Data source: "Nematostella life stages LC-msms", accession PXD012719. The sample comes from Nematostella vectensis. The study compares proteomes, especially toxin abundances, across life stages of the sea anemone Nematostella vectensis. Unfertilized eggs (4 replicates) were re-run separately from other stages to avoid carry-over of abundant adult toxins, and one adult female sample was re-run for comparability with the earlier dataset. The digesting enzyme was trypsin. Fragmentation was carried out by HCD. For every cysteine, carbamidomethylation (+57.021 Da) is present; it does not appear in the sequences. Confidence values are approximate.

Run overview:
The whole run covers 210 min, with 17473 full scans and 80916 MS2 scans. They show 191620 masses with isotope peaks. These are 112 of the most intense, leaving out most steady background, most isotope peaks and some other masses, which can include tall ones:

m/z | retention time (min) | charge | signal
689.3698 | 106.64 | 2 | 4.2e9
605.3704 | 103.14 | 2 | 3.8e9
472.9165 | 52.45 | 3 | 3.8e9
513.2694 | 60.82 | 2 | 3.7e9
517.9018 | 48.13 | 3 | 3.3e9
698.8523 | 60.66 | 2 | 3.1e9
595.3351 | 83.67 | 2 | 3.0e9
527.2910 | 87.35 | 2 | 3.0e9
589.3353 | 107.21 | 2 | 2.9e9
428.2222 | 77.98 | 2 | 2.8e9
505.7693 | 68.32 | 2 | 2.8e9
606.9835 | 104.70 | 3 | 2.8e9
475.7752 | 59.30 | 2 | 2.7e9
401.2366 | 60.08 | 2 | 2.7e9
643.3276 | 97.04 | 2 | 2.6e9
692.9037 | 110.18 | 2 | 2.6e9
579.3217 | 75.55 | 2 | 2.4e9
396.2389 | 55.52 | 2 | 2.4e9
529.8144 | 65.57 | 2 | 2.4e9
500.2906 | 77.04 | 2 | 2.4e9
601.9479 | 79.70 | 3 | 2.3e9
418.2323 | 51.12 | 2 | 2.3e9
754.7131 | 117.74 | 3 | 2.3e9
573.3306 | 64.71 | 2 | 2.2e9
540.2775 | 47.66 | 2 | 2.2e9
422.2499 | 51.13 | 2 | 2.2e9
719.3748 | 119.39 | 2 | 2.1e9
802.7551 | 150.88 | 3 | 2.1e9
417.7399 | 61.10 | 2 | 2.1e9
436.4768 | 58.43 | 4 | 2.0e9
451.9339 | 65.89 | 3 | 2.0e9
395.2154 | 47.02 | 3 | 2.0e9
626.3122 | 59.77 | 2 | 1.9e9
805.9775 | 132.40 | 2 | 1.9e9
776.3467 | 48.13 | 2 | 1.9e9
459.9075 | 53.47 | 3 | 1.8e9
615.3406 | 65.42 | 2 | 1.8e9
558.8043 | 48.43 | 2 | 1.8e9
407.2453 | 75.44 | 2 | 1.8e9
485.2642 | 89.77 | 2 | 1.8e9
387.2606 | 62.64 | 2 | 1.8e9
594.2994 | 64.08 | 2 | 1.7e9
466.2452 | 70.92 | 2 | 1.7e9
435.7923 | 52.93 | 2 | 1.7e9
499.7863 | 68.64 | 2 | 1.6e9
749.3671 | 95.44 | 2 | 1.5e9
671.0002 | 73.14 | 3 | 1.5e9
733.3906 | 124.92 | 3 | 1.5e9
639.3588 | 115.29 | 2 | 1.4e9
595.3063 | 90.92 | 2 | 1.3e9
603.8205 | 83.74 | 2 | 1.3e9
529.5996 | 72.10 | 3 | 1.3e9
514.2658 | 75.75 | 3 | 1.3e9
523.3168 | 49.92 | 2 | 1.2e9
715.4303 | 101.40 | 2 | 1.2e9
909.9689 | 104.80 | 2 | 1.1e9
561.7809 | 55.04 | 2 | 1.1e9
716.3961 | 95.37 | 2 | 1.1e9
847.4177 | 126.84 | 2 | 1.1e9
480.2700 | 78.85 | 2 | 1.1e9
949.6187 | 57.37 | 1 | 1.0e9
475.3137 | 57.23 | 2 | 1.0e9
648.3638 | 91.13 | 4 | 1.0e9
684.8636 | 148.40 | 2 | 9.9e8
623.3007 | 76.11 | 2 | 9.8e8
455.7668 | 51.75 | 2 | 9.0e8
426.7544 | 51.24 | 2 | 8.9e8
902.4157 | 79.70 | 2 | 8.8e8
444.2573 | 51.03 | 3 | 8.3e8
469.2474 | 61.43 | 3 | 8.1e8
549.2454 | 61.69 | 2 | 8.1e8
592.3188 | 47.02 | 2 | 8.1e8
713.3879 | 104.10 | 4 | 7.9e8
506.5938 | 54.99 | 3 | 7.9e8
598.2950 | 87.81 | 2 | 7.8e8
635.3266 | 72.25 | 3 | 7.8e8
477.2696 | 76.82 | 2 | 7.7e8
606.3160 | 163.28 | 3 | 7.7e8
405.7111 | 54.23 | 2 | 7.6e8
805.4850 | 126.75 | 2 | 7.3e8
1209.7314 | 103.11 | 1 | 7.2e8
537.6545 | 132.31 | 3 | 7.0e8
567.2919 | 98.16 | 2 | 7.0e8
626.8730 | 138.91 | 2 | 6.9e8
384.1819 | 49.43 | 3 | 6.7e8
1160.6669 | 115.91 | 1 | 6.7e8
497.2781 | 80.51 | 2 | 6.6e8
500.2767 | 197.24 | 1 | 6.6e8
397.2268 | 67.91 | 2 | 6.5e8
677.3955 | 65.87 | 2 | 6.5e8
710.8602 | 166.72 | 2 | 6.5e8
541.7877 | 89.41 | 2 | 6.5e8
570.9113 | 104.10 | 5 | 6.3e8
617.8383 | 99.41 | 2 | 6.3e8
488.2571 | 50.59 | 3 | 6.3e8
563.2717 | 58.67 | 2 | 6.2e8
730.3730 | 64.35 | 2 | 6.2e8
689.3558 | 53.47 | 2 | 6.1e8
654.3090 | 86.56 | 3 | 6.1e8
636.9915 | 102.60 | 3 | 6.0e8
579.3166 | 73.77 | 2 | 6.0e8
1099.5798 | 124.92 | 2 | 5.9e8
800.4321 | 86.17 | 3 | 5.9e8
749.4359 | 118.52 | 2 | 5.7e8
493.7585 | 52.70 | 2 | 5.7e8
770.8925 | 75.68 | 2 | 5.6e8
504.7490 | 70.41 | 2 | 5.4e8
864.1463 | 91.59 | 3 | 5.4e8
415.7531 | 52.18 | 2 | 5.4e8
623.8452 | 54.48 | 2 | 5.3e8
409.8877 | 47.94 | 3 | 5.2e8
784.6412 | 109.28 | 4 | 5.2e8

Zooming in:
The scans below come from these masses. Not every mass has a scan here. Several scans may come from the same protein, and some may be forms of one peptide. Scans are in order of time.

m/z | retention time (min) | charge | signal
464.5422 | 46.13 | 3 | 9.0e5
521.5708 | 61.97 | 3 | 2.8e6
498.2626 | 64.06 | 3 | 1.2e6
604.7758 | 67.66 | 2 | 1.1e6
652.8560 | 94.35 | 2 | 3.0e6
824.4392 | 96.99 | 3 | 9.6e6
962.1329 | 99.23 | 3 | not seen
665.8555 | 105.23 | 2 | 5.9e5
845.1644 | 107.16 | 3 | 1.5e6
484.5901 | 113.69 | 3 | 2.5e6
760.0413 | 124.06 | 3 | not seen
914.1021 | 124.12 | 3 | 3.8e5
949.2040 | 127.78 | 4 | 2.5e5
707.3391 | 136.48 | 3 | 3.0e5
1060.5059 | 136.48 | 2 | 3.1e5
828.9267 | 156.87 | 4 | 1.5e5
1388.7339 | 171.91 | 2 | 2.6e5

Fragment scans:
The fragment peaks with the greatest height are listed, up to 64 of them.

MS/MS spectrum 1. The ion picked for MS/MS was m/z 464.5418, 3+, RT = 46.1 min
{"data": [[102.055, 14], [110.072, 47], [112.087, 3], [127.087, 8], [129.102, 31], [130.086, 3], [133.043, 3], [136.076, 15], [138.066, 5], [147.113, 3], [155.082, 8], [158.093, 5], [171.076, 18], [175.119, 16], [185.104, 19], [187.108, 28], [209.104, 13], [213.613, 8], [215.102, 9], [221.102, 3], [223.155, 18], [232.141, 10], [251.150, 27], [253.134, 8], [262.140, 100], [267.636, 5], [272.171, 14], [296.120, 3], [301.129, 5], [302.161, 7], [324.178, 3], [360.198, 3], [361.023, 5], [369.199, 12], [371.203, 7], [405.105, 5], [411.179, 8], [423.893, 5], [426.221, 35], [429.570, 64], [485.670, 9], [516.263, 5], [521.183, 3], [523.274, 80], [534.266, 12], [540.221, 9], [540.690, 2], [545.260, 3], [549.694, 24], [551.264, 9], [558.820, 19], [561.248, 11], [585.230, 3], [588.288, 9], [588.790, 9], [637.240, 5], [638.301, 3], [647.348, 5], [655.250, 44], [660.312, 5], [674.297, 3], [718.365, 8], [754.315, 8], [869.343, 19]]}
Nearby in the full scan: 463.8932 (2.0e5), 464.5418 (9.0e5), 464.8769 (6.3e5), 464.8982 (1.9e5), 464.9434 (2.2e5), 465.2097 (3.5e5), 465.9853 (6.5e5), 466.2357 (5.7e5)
Identified fragments: 175.119 y1 | 232.141 y2 | 369.199 y3 | 185.104 y3^2 | 426.221 y4 | 213.613 y4^2 | 523.274 y5 | 262.140 y5^2 | 638.301 y6 | 251.150 b2 | 411.179 b3 | 540.221 b4 | 655.250 b5 | 754.315 b6 | 869.343 b7 | 158.093 y1-17 | 637.240 b5-18 | 223.155 a2 | 127.087 internal-PG-28 | 155.082 internal-PG | 187.108 internal-DV-28 | 215.102 internal-DV | 405.105 internal-CED | 102.055 Imm-E | 110.072 Imm-H | 112.087 Imm-R-17 | 133.043 Imm-C(cam)
Rank 1: HLCEDVDPGHGR
Confidence: 99%
Also possible: none found
Protein: Golgi apparatus protein 1 (NEMVEDRAFT_v1g81294, A7RHA9)

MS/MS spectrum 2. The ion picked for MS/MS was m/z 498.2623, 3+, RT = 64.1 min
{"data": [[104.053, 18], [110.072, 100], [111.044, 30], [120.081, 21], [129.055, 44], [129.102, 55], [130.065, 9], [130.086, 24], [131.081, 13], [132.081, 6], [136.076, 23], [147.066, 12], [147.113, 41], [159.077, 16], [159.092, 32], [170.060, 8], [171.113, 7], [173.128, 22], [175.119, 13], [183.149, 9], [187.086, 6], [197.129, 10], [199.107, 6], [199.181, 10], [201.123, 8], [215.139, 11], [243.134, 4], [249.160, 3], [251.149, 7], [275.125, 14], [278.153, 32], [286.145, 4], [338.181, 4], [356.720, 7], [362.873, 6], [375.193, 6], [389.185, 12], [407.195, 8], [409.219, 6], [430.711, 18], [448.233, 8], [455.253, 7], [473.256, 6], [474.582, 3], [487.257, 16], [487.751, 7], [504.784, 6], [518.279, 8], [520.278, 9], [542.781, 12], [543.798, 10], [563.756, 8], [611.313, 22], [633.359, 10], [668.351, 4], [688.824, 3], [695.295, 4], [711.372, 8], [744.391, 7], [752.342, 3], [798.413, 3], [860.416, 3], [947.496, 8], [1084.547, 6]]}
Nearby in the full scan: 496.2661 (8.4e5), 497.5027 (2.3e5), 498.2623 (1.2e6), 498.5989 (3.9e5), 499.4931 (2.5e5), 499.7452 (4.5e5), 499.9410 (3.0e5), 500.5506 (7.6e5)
Identified fragments: 147.113 y1 | 278.153 y2 | 407.195 y3 | 520.278 y4 | 633.359 y5 | 947.496 y7 | 1084.547 y8 | 542.781 y8^2 | 611.313 y9^2 | 711.372 y11^2 | 474.582 y11^3 | 159.077 b2 | 409.219 b4 | 860.416 b7 | 430.711 b7^2 | 487.257 b8^2 | 543.798 b9^2 | 129.102 y1-18 | 130.086 y1-17 | 389.185 y3-18 | 744.391 y6-17 | 131.081 a2 | 173.128 internal-SI-28 | 201.123 internal-SI | 215.139 internal-IE-28 | 243.134 internal-IE | 251.149 internal-IH | 275.125 internal-HH | 338.181 internal-SIH | 104.053 Imm-M | 110.072 Imm-H | 159.092 Imm-W
Rank 1: ASIHHWQLIEMK
Confidence: 99%
Also possible: none found
Protein: Golgi apparatus protein 1 (NEMVEDRAFT_v1g81294, A7RHA9)

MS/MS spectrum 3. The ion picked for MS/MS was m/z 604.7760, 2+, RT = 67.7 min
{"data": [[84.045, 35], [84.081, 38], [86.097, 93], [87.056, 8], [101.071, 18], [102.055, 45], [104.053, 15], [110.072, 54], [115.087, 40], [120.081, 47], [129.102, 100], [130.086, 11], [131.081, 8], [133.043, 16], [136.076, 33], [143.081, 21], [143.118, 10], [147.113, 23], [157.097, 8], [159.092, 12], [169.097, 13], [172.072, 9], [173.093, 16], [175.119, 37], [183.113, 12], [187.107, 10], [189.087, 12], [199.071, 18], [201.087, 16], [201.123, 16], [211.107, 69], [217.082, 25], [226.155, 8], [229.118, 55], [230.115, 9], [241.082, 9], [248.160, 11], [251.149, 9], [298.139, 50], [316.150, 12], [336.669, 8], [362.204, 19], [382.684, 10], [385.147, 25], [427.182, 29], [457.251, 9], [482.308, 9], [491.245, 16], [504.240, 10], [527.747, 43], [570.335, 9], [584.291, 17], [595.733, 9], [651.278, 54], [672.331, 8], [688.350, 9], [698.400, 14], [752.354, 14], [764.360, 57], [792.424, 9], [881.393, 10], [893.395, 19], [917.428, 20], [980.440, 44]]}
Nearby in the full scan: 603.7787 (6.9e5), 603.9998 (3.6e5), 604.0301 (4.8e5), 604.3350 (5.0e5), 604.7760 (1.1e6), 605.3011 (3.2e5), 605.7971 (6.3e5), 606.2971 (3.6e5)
Identified fragments: 147.113 y1 | 248.160 y2 | 362.204 y3 | 491.245 y4 | 651.278 y5 | 764.360 y6 | 382.684 y6^2 | 893.395 y7 | 980.440 y8 | 229.118 b2 | 316.150 b3 | 129.102 y1-18 | 130.086 y1-17 | 211.107 b2-18 | 298.139 b3-18 | 427.182 b4-18 | 102.055 a1 | 201.123 a2 | 169.097 internal-VS-18 | 187.107 internal-VS | 189.087 internal-SE-28 | 199.071 internal-SE-18 | 217.082 internal-SE | 84.045 Imm-E-18 | 84.081 Imm-K-17 | 86.097 Imm-L/I | 87.056 Imm-N | 133.043 Imm-C(cam)
Rank 1: (ac)-SVSEICENTK
Confidence: 99%
Also possible: none found
Protein: Katanin p60 ATPase-containing subunit A1 (KATNA1, A7RMS0)

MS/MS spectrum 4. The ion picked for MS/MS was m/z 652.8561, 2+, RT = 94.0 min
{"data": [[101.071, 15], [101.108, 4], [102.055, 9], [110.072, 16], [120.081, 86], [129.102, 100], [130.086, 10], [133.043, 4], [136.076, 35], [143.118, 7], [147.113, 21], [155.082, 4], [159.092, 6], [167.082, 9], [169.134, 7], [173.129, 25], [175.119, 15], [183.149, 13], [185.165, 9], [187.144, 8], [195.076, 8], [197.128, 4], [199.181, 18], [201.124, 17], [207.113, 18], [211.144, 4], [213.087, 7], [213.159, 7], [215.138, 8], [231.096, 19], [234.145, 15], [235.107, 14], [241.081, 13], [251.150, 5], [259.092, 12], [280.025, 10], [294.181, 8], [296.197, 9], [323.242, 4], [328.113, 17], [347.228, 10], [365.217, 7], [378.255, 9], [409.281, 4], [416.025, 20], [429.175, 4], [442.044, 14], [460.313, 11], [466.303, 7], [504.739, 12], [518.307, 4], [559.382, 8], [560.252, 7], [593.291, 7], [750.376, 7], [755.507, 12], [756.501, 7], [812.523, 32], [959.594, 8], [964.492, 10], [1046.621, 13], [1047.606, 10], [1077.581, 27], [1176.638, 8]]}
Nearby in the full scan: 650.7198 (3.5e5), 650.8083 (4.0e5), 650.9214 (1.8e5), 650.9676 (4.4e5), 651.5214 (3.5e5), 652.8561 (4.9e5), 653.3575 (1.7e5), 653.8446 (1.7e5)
Identified fragments: 147.113 y1 | 234.145 y2 | 347.228 y3 | 460.313 y4 | 559.382 y5 | 755.507 y7 | 378.255 y7^2 | 812.523 y8 | 959.594 y9 | 1046.621 y10 | 259.092 b2 | 129.102 y1-18 | 130.086 y1-17 | 241.081 b2-18 | 328.113 b3-18 | 102.055 a1 | 231.096 a2 | 296.197 internal-PVV | 409.281 internal-PVVI | 101.108 Imm-K | 120.081 Imm-F
Rank 1: EESFGPVVIISK
Confidence: 99%
Also possible: none found
Protein: 10-formyltetrahydrofolate dehydrogenase (NEMVEDRAFT_v1g200699, A7RQR3)

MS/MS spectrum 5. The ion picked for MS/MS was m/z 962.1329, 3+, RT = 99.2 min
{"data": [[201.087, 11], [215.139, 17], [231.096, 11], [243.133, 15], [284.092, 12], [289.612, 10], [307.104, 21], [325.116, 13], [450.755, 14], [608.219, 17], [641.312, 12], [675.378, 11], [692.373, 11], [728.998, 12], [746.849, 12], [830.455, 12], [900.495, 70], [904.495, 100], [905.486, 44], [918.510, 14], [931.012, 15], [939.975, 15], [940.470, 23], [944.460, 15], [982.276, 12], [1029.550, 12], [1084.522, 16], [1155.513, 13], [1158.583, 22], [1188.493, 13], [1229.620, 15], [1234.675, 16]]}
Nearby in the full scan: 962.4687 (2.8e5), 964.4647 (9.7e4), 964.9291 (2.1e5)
Identified fragments: -
Rank 1: unassigned

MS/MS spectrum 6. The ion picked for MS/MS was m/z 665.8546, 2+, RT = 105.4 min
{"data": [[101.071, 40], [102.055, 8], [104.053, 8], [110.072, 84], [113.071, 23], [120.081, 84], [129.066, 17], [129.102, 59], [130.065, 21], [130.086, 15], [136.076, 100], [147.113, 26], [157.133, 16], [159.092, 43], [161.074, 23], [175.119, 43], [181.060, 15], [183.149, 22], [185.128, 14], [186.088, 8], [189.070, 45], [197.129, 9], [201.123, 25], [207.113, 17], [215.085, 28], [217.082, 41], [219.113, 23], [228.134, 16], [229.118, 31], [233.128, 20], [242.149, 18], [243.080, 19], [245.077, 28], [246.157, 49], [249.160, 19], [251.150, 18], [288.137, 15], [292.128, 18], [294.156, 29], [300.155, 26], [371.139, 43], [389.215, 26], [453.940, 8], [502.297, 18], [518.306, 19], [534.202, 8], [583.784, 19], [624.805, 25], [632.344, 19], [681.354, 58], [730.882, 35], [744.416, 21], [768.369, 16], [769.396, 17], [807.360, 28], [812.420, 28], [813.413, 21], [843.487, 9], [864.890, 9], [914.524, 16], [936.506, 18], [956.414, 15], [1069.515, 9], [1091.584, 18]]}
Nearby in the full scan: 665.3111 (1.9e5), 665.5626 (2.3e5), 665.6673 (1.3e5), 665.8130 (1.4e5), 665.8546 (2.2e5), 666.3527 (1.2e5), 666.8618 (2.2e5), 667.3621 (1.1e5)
Identified fragments: 147.113 y1 | 389.215 y4 | 502.297 y5 | 744.416 y7 | 843.487 y8 | 914.524 y9 | 189.070 b2 | 288.137 b3 | 129.102 y1-18 | 130.086 y1-17 | 161.074 a2 | 102.055 Imm-E | 104.053 Imm-M
Rank 1: GMVEAVELIANGK
Confidence: 90%
Also possible: none found
Protein: 10-formyltetrahydrofolate dehydrogenase (NEMVEDRAFT_v1g200699, A7RQR3)

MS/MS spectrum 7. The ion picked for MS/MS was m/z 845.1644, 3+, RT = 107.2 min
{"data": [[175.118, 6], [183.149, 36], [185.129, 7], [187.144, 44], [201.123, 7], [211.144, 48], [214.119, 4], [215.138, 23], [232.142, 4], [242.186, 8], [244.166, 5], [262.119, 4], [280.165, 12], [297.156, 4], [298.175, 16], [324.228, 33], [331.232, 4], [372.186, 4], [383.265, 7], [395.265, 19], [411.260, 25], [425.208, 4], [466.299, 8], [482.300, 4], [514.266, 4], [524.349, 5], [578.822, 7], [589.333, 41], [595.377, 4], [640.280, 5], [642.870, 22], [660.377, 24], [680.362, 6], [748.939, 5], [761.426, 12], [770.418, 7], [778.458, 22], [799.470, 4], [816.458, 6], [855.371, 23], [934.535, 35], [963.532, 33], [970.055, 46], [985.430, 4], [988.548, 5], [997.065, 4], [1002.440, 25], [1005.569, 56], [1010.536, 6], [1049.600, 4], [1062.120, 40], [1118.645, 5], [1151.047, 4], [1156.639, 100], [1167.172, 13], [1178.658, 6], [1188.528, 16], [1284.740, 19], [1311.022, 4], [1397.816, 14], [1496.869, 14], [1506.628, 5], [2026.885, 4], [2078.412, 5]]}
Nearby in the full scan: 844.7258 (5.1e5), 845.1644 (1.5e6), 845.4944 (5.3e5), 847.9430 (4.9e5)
Identified fragments: 331.232 y3 | 660.377 y6 | 761.426 y7 | 988.548 y9 | 1156.639 y11 | 578.822 y11^2 | 1284.740 y12 | 642.870 y12^2 | 1397.816 y13 | 1496.869 y14 | 748.939 y14^2 | 934.535 y18^2 | 970.055 y19^2 | 1005.569 y20^2 | 1062.120 y21^2 | 1118.645 y22^2 | 1167.172 y23^2 | 778.458 y23^3 | 201.123 b2 | 298.175 b3 | 411.260 b4 | 524.349 b5 | 595.377 b6 | 242.186 y2-18 | 997.065 y20-17^2 | 280.165 b3-18 | 383.265 a4 | 183.149 internal-PL-28 | 185.129 internal-LA | 211.144 internal-PL | 297.156 internal-PAQ | 324.228 internal-PLL | 372.186 internal-GNTV | 395.265 internal-PLLA | 466.299 internal-PLLAA | 514.266 internal-PMTAL
Rank 1: ISPLLAAGNTVVLKPAQVTPMTALK
Confidence: 99%
Also possible: none found
Protein: 10-formyltetrahydrofolate dehydrogenase (NEMVEDRAFT_v1g200699, A7RQR3)

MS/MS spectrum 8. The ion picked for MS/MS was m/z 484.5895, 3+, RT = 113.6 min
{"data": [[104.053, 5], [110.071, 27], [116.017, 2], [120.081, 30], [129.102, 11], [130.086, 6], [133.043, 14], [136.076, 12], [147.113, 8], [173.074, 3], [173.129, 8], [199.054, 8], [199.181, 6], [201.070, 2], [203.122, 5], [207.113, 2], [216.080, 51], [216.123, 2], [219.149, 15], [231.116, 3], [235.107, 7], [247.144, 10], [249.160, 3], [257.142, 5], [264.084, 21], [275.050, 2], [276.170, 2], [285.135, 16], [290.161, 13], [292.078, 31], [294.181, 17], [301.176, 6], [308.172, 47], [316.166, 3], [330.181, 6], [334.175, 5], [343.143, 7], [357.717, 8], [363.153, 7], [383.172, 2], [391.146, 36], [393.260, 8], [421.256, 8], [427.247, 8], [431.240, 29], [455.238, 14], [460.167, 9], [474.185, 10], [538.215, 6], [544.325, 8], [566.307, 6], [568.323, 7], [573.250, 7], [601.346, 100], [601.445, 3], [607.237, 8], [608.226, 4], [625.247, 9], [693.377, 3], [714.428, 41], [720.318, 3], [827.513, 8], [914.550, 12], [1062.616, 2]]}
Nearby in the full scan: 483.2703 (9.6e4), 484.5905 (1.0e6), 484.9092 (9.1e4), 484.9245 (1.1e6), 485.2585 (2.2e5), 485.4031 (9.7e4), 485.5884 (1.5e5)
Identified fragments: 147.113 y1 | 294.181 y2 | 431.240 y3 | 216.123 y3^2 | 544.325 y4 | 601.346 y5 | 301.176 y5^2 | 714.428 y6 | 357.717 y6^2 | 827.513 y7 | 914.550 y8 | 292.078 b2 | 391.146 b3 | 538.215 b4 | 625.247 b5 | 129.102 y1-18 | 130.086 y1-17 | 276.170 y2-18 | 607.237 b5-18 | 720.318 b6-18 | 133.043 a1 | 264.084 a2 | 363.153 a3 | 203.122 internal-MV-28 | 207.113 internal-FS-28 | 219.149 internal-VF-28 | 231.116 internal-MV | 235.107 internal-FS | 247.144 internal-VF | 257.142 internal-HF-28 | 285.135 internal-HF | 308.172 internal-GLH | 316.166 internal-VFS-18 | 334.175 internal-VFS | 421.256 internal-IGLH | 455.238 internal-GLHF | 104.053 Imm-M | 110.071 Imm-H | 120.081 Imm-F
Rank 1: CMVFSLIGLHFK
Confidence: 99%
Also possible: none found
Protein: Uncharacterized protein (NEMVEDRAFT_v1g200013, A7RP78)

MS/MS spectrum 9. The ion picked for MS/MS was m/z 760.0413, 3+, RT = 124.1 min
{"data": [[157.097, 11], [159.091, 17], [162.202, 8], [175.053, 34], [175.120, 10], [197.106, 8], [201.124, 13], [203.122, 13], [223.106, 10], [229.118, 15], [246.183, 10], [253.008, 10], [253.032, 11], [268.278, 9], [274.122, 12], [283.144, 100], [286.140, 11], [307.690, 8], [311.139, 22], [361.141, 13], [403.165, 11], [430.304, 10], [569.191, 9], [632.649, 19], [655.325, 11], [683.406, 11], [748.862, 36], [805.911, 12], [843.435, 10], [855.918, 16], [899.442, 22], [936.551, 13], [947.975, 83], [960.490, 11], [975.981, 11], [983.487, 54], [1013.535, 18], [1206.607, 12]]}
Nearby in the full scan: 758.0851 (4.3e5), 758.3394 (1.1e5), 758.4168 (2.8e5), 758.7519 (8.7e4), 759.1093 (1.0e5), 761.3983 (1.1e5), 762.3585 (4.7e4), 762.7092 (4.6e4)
Identified fragments: 175.120 y1 | 748.862 y12^2 | 855.918 y14^2 | 899.442 y15^2 | 947.975 y16^2 | 983.487 y17^2 | 311.139 b2 | 283.144 a2 | 201.124 internal-SI | 229.118 internal-ID | 274.122 internal-IC | 286.140 internal-PST
Rank 1: FYAPSTIFVDEIDSICSRR isolated at M+2
Confidence: 90%
Also possible: none found
Protein: Katanin p60 ATPase-containing subunit A1 (KATNA1, A7RMS0)

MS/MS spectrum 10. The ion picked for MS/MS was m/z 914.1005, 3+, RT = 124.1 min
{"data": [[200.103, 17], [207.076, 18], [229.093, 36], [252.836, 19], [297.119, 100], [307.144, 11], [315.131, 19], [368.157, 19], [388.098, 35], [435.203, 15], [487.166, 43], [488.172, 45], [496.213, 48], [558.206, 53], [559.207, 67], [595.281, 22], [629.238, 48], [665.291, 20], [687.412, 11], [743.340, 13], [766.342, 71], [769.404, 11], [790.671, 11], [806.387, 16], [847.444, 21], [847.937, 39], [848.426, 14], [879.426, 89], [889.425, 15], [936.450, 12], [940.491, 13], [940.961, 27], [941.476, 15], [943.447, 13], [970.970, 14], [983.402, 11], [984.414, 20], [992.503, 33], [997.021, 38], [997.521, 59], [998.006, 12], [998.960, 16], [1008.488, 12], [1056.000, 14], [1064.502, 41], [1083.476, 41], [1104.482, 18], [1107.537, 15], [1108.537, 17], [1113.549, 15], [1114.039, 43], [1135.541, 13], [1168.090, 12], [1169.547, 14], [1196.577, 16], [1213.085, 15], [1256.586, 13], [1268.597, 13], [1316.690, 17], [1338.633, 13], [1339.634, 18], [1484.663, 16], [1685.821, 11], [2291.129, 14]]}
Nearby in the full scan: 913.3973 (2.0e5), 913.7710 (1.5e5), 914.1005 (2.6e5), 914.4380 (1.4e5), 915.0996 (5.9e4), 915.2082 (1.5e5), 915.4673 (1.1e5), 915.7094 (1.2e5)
Identified fragments: 435.203 y3 | 665.291 y5 | 766.342 y6 | 879.426 y7 | 992.503 y8 | 1107.537 y9 | 1484.663 y12 | 943.447 y15^2 | 1064.502 y17^2 | 1114.039 y18^2 | 315.131 b3 | 998.960 y16-18^2 | 1169.547 y19-17^2 | 297.119 b3-18 | 368.157 b4-18 | 496.213 b5-18 | 595.281 b6-18 | 1108.537 y9 M+1
Rank 1: EGQAQVLECLKDN(deam)FDILTTECQK
Confidence: 95%
Also possible: none found
Protein: Golgi apparatus protein 1 (NEMVEDRAFT_v1g81294, A7RHA9)

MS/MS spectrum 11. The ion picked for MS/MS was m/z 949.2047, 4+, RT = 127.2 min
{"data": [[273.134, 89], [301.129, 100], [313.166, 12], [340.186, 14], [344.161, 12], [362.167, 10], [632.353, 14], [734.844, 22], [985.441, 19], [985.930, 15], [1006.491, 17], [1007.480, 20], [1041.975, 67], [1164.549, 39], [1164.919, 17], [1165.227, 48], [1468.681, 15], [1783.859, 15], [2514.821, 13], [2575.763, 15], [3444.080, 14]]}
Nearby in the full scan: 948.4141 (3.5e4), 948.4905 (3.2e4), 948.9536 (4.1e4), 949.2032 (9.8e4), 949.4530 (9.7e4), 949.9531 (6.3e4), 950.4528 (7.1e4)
Identified fragments: 632.353 y5 | 1006.491 y9 | 1164.549 y11 | 301.129 b2 | 985.441 b17^2 | 1041.975 b18^2 | 273.134 a2 | 340.186 internal-PIE | 344.161 internal-PYT-18 | 362.167 internal-PYT
Rank 1: HYPIEAWAEFASEHSDVLPYTIASAGMADKDLEK isolated at M+2
Confidence: 60%
Also possible: something unlisted (confidence 40%)
Protein: GMP reductase (NEMVEDRAFT_v1g227565, A7SWU4), if the peptide is right

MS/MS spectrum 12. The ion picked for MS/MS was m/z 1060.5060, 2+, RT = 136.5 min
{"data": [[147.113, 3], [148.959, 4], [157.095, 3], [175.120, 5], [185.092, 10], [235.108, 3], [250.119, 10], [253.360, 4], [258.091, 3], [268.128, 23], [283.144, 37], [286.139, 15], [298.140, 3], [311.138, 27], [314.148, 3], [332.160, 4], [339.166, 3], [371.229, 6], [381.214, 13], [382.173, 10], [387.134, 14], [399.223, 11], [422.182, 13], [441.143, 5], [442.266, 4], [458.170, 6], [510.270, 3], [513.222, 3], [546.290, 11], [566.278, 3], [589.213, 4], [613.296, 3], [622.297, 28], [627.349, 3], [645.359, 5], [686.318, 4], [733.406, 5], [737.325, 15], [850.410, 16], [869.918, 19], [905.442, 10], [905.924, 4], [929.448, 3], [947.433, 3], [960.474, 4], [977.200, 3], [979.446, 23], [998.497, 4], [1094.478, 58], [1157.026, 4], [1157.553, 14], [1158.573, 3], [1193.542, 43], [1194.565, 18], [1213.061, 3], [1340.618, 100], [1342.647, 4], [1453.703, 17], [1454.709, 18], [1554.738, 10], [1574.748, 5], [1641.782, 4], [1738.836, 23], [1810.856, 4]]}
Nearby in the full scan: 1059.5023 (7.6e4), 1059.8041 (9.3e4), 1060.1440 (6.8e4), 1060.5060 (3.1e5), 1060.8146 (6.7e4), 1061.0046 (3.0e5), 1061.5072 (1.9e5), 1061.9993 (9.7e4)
Identified fragments: 175.120 y1 | 422.182 y3 | 622.297 y5 | 737.325 y6 | 850.410 y7 | 979.446 y8 | 1094.478 y9 | 1193.542 y10 | 1340.618 y11 | 1453.703 y12 | 1554.738 y13 | 1641.782 y14 | 1738.836 y15 | 869.918 y15^2 | 905.442 y16^2 | 311.138 b2 | 382.173 b3 | 283.144 a2 | 157.095 internal-PS-28 | 185.092 internal-PS | 235.108 internal-YA | 268.128 internal-PST-18 | 286.139 internal-PST | 332.160 internal-YAP | 399.223 internal-PSTI | 546.290 internal-PSTIF | 645.359 internal-PSTIFV | 1454.709 y12 M+1
Rank 1: FYAPSTIFVDEIDSICSR
Confidence: 99%
Also possible: none found
Protein: Katanin p60 ATPase-containing subunit A1 (KATNA1, A7RMS0)

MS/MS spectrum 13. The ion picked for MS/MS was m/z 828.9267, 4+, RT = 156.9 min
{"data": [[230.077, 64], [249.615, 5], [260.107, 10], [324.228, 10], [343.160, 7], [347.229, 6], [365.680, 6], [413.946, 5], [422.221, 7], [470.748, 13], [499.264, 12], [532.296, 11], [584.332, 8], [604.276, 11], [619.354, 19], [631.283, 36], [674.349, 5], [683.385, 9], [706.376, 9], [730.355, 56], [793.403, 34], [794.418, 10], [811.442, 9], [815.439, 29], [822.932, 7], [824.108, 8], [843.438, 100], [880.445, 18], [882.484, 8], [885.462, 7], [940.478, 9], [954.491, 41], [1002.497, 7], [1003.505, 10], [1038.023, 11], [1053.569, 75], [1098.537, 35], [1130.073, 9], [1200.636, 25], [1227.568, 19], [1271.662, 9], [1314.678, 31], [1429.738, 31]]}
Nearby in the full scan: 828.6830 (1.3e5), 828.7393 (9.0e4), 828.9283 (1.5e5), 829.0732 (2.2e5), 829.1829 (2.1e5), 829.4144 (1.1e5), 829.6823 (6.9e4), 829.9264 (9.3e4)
Identified fragments: 499.264 y4 | 683.385 y6 | 811.442 y7 | 882.484 y8 | 1271.662 y11 | 1429.738 y13 | 1002.497 y18^2 | 1038.023 y19^2 | 1130.073 y21^2 | 1003.505 y28^3 | 631.283 b5 | 730.355 b6 | 365.680 b6^2 | 843.438 b7 | 422.221 b7^2 | 940.478 b8 | 470.748 b8^2 | 1053.569 b9 | 619.354 b11^2 | 885.462 b16^2 | 794.418 y7-17 | 706.376 y13-18^2 | 815.439 a7 | 324.228 internal-IPI
Rank 1: RFPDDVIPIIAANMDTIGTFELAQALSQHK isolated at M+1
Confidence: 70%
Also possible: RFPDDVIPIIAAN(deam)MDTIGTFELAQALSQHK (confidence 20%)
Protein: GMP reductase (NEMVEDRAFT_v1g227565, A7SWU4)

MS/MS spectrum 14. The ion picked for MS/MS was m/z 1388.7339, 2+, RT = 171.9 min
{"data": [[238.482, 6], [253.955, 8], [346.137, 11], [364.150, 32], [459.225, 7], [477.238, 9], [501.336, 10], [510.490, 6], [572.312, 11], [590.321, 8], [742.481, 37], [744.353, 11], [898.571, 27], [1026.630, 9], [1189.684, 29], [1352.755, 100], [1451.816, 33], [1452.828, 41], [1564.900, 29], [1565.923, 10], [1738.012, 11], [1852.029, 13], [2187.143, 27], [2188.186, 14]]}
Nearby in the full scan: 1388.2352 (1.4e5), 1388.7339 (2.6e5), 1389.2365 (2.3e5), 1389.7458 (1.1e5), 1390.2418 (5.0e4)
Identified fragments: 501.336 y4 | 742.481 y6 | 898.571 y8 | 1026.630 y9 | 1189.684 y10 | 1352.755 y11 | 1451.816 y12 | 1564.900 y13 | 1852.029 y16 | 364.150 b3 | 477.238 b4 | 590.321 b5 | 346.137 b3-18 | 459.225 b4-18 | 572.312 b5-18 | 744.353 b7-17 | 1452.828 y12 M+1
Rank 1: EYALLGNYDTALVYYQGVLQQILK isolated at M+1
Confidence: 60%
Also possible: EYALLGN(deam)YDTALVYYQGVLQQILK (confidence 35%)
Protein: Katanin p60 ATPase-containing subunit A1 (KATNA1, A7RMS0)

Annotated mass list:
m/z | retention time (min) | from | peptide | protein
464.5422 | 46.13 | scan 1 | HLCEDVDPGHGR | Golgi apparatus protein 1 (A7RHA9)
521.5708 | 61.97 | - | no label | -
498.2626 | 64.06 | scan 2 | ASIHHWQLIEMK | Golgi apparatus protein 1 (A7RHA9)
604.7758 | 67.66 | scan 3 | (ac)-SVSEICENTK | KATNA1
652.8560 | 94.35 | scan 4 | EESFGPVVIISK | 10-formyltetrahydrofolate dehydrogenase (A7RQR3)
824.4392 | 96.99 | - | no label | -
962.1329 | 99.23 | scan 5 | no label | -
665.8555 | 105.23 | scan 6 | GMVEAVELIANGK | 10-formyltetrahydrofolate dehydrogenase (A7RQR3)
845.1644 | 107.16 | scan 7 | ISPLLAAGNTVVLKPAQVTPMTALK | 10-formyltetrahydrofolate dehydrogenase (A7RQR3)
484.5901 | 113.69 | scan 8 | CMVFSLIGLHFK | Uncharacterized protein (A7RP78)
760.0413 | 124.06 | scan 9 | FYAPSTIFVDEIDSICSRR isolated at M+2 | KATNA1
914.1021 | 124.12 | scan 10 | EGQAQVLECLKDN(deam)FDILTTECQK | Golgi apparatus protein 1 (A7RHA9)
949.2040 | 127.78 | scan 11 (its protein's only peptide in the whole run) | HYPIEAWAEFASEHSDVLPYTIASAGMADKDLEK isolated at M+2 (uncertain) | GMP reductase (A7SWU4), if the peptide is right (rests on one peptide)
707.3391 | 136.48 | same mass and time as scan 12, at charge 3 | FYAPSTIFVDEIDSICSR | KATNA1
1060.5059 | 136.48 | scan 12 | FYAPSTIFVDEIDSICSR | KATNA1
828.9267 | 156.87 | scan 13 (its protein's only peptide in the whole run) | RFPDDVIPIIAANMDTIGTFELAQALSQHK isolated at M+1 (uncertain) | GMP reductase (A7SWU4) (rests on one peptide)
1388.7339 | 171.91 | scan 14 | EYALLGNYDTALVYYQGVLQQILK isolated at M+1 (uncertain) | KATNA1

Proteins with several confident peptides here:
- Scans 1, 2 and 10: 3 peptides of Golgi apparatus protein 1 (NEMVEDRAFT_v1g81294, A7RHA9). These scans cover residues 628-639, 730-752 and 964-975 of its 1065 residues.
- Scans 3, 9, 12 and 14: 4 peptides of Katanin p60 ATPase-containing subunit A1 (KATNA1, A7RMS0). These scans cover residues 2-11, 15-38 and 293-311 of its 484 residues.
- Scans 4, 6 and 7: 3 peptides of 10-formyltetrahydrofolate dehydrogenase (NEMVEDRAFT_v1g200699, A7RQR3). These scans cover residues 178-190, 556-580 and 775-786 of its 874 residues.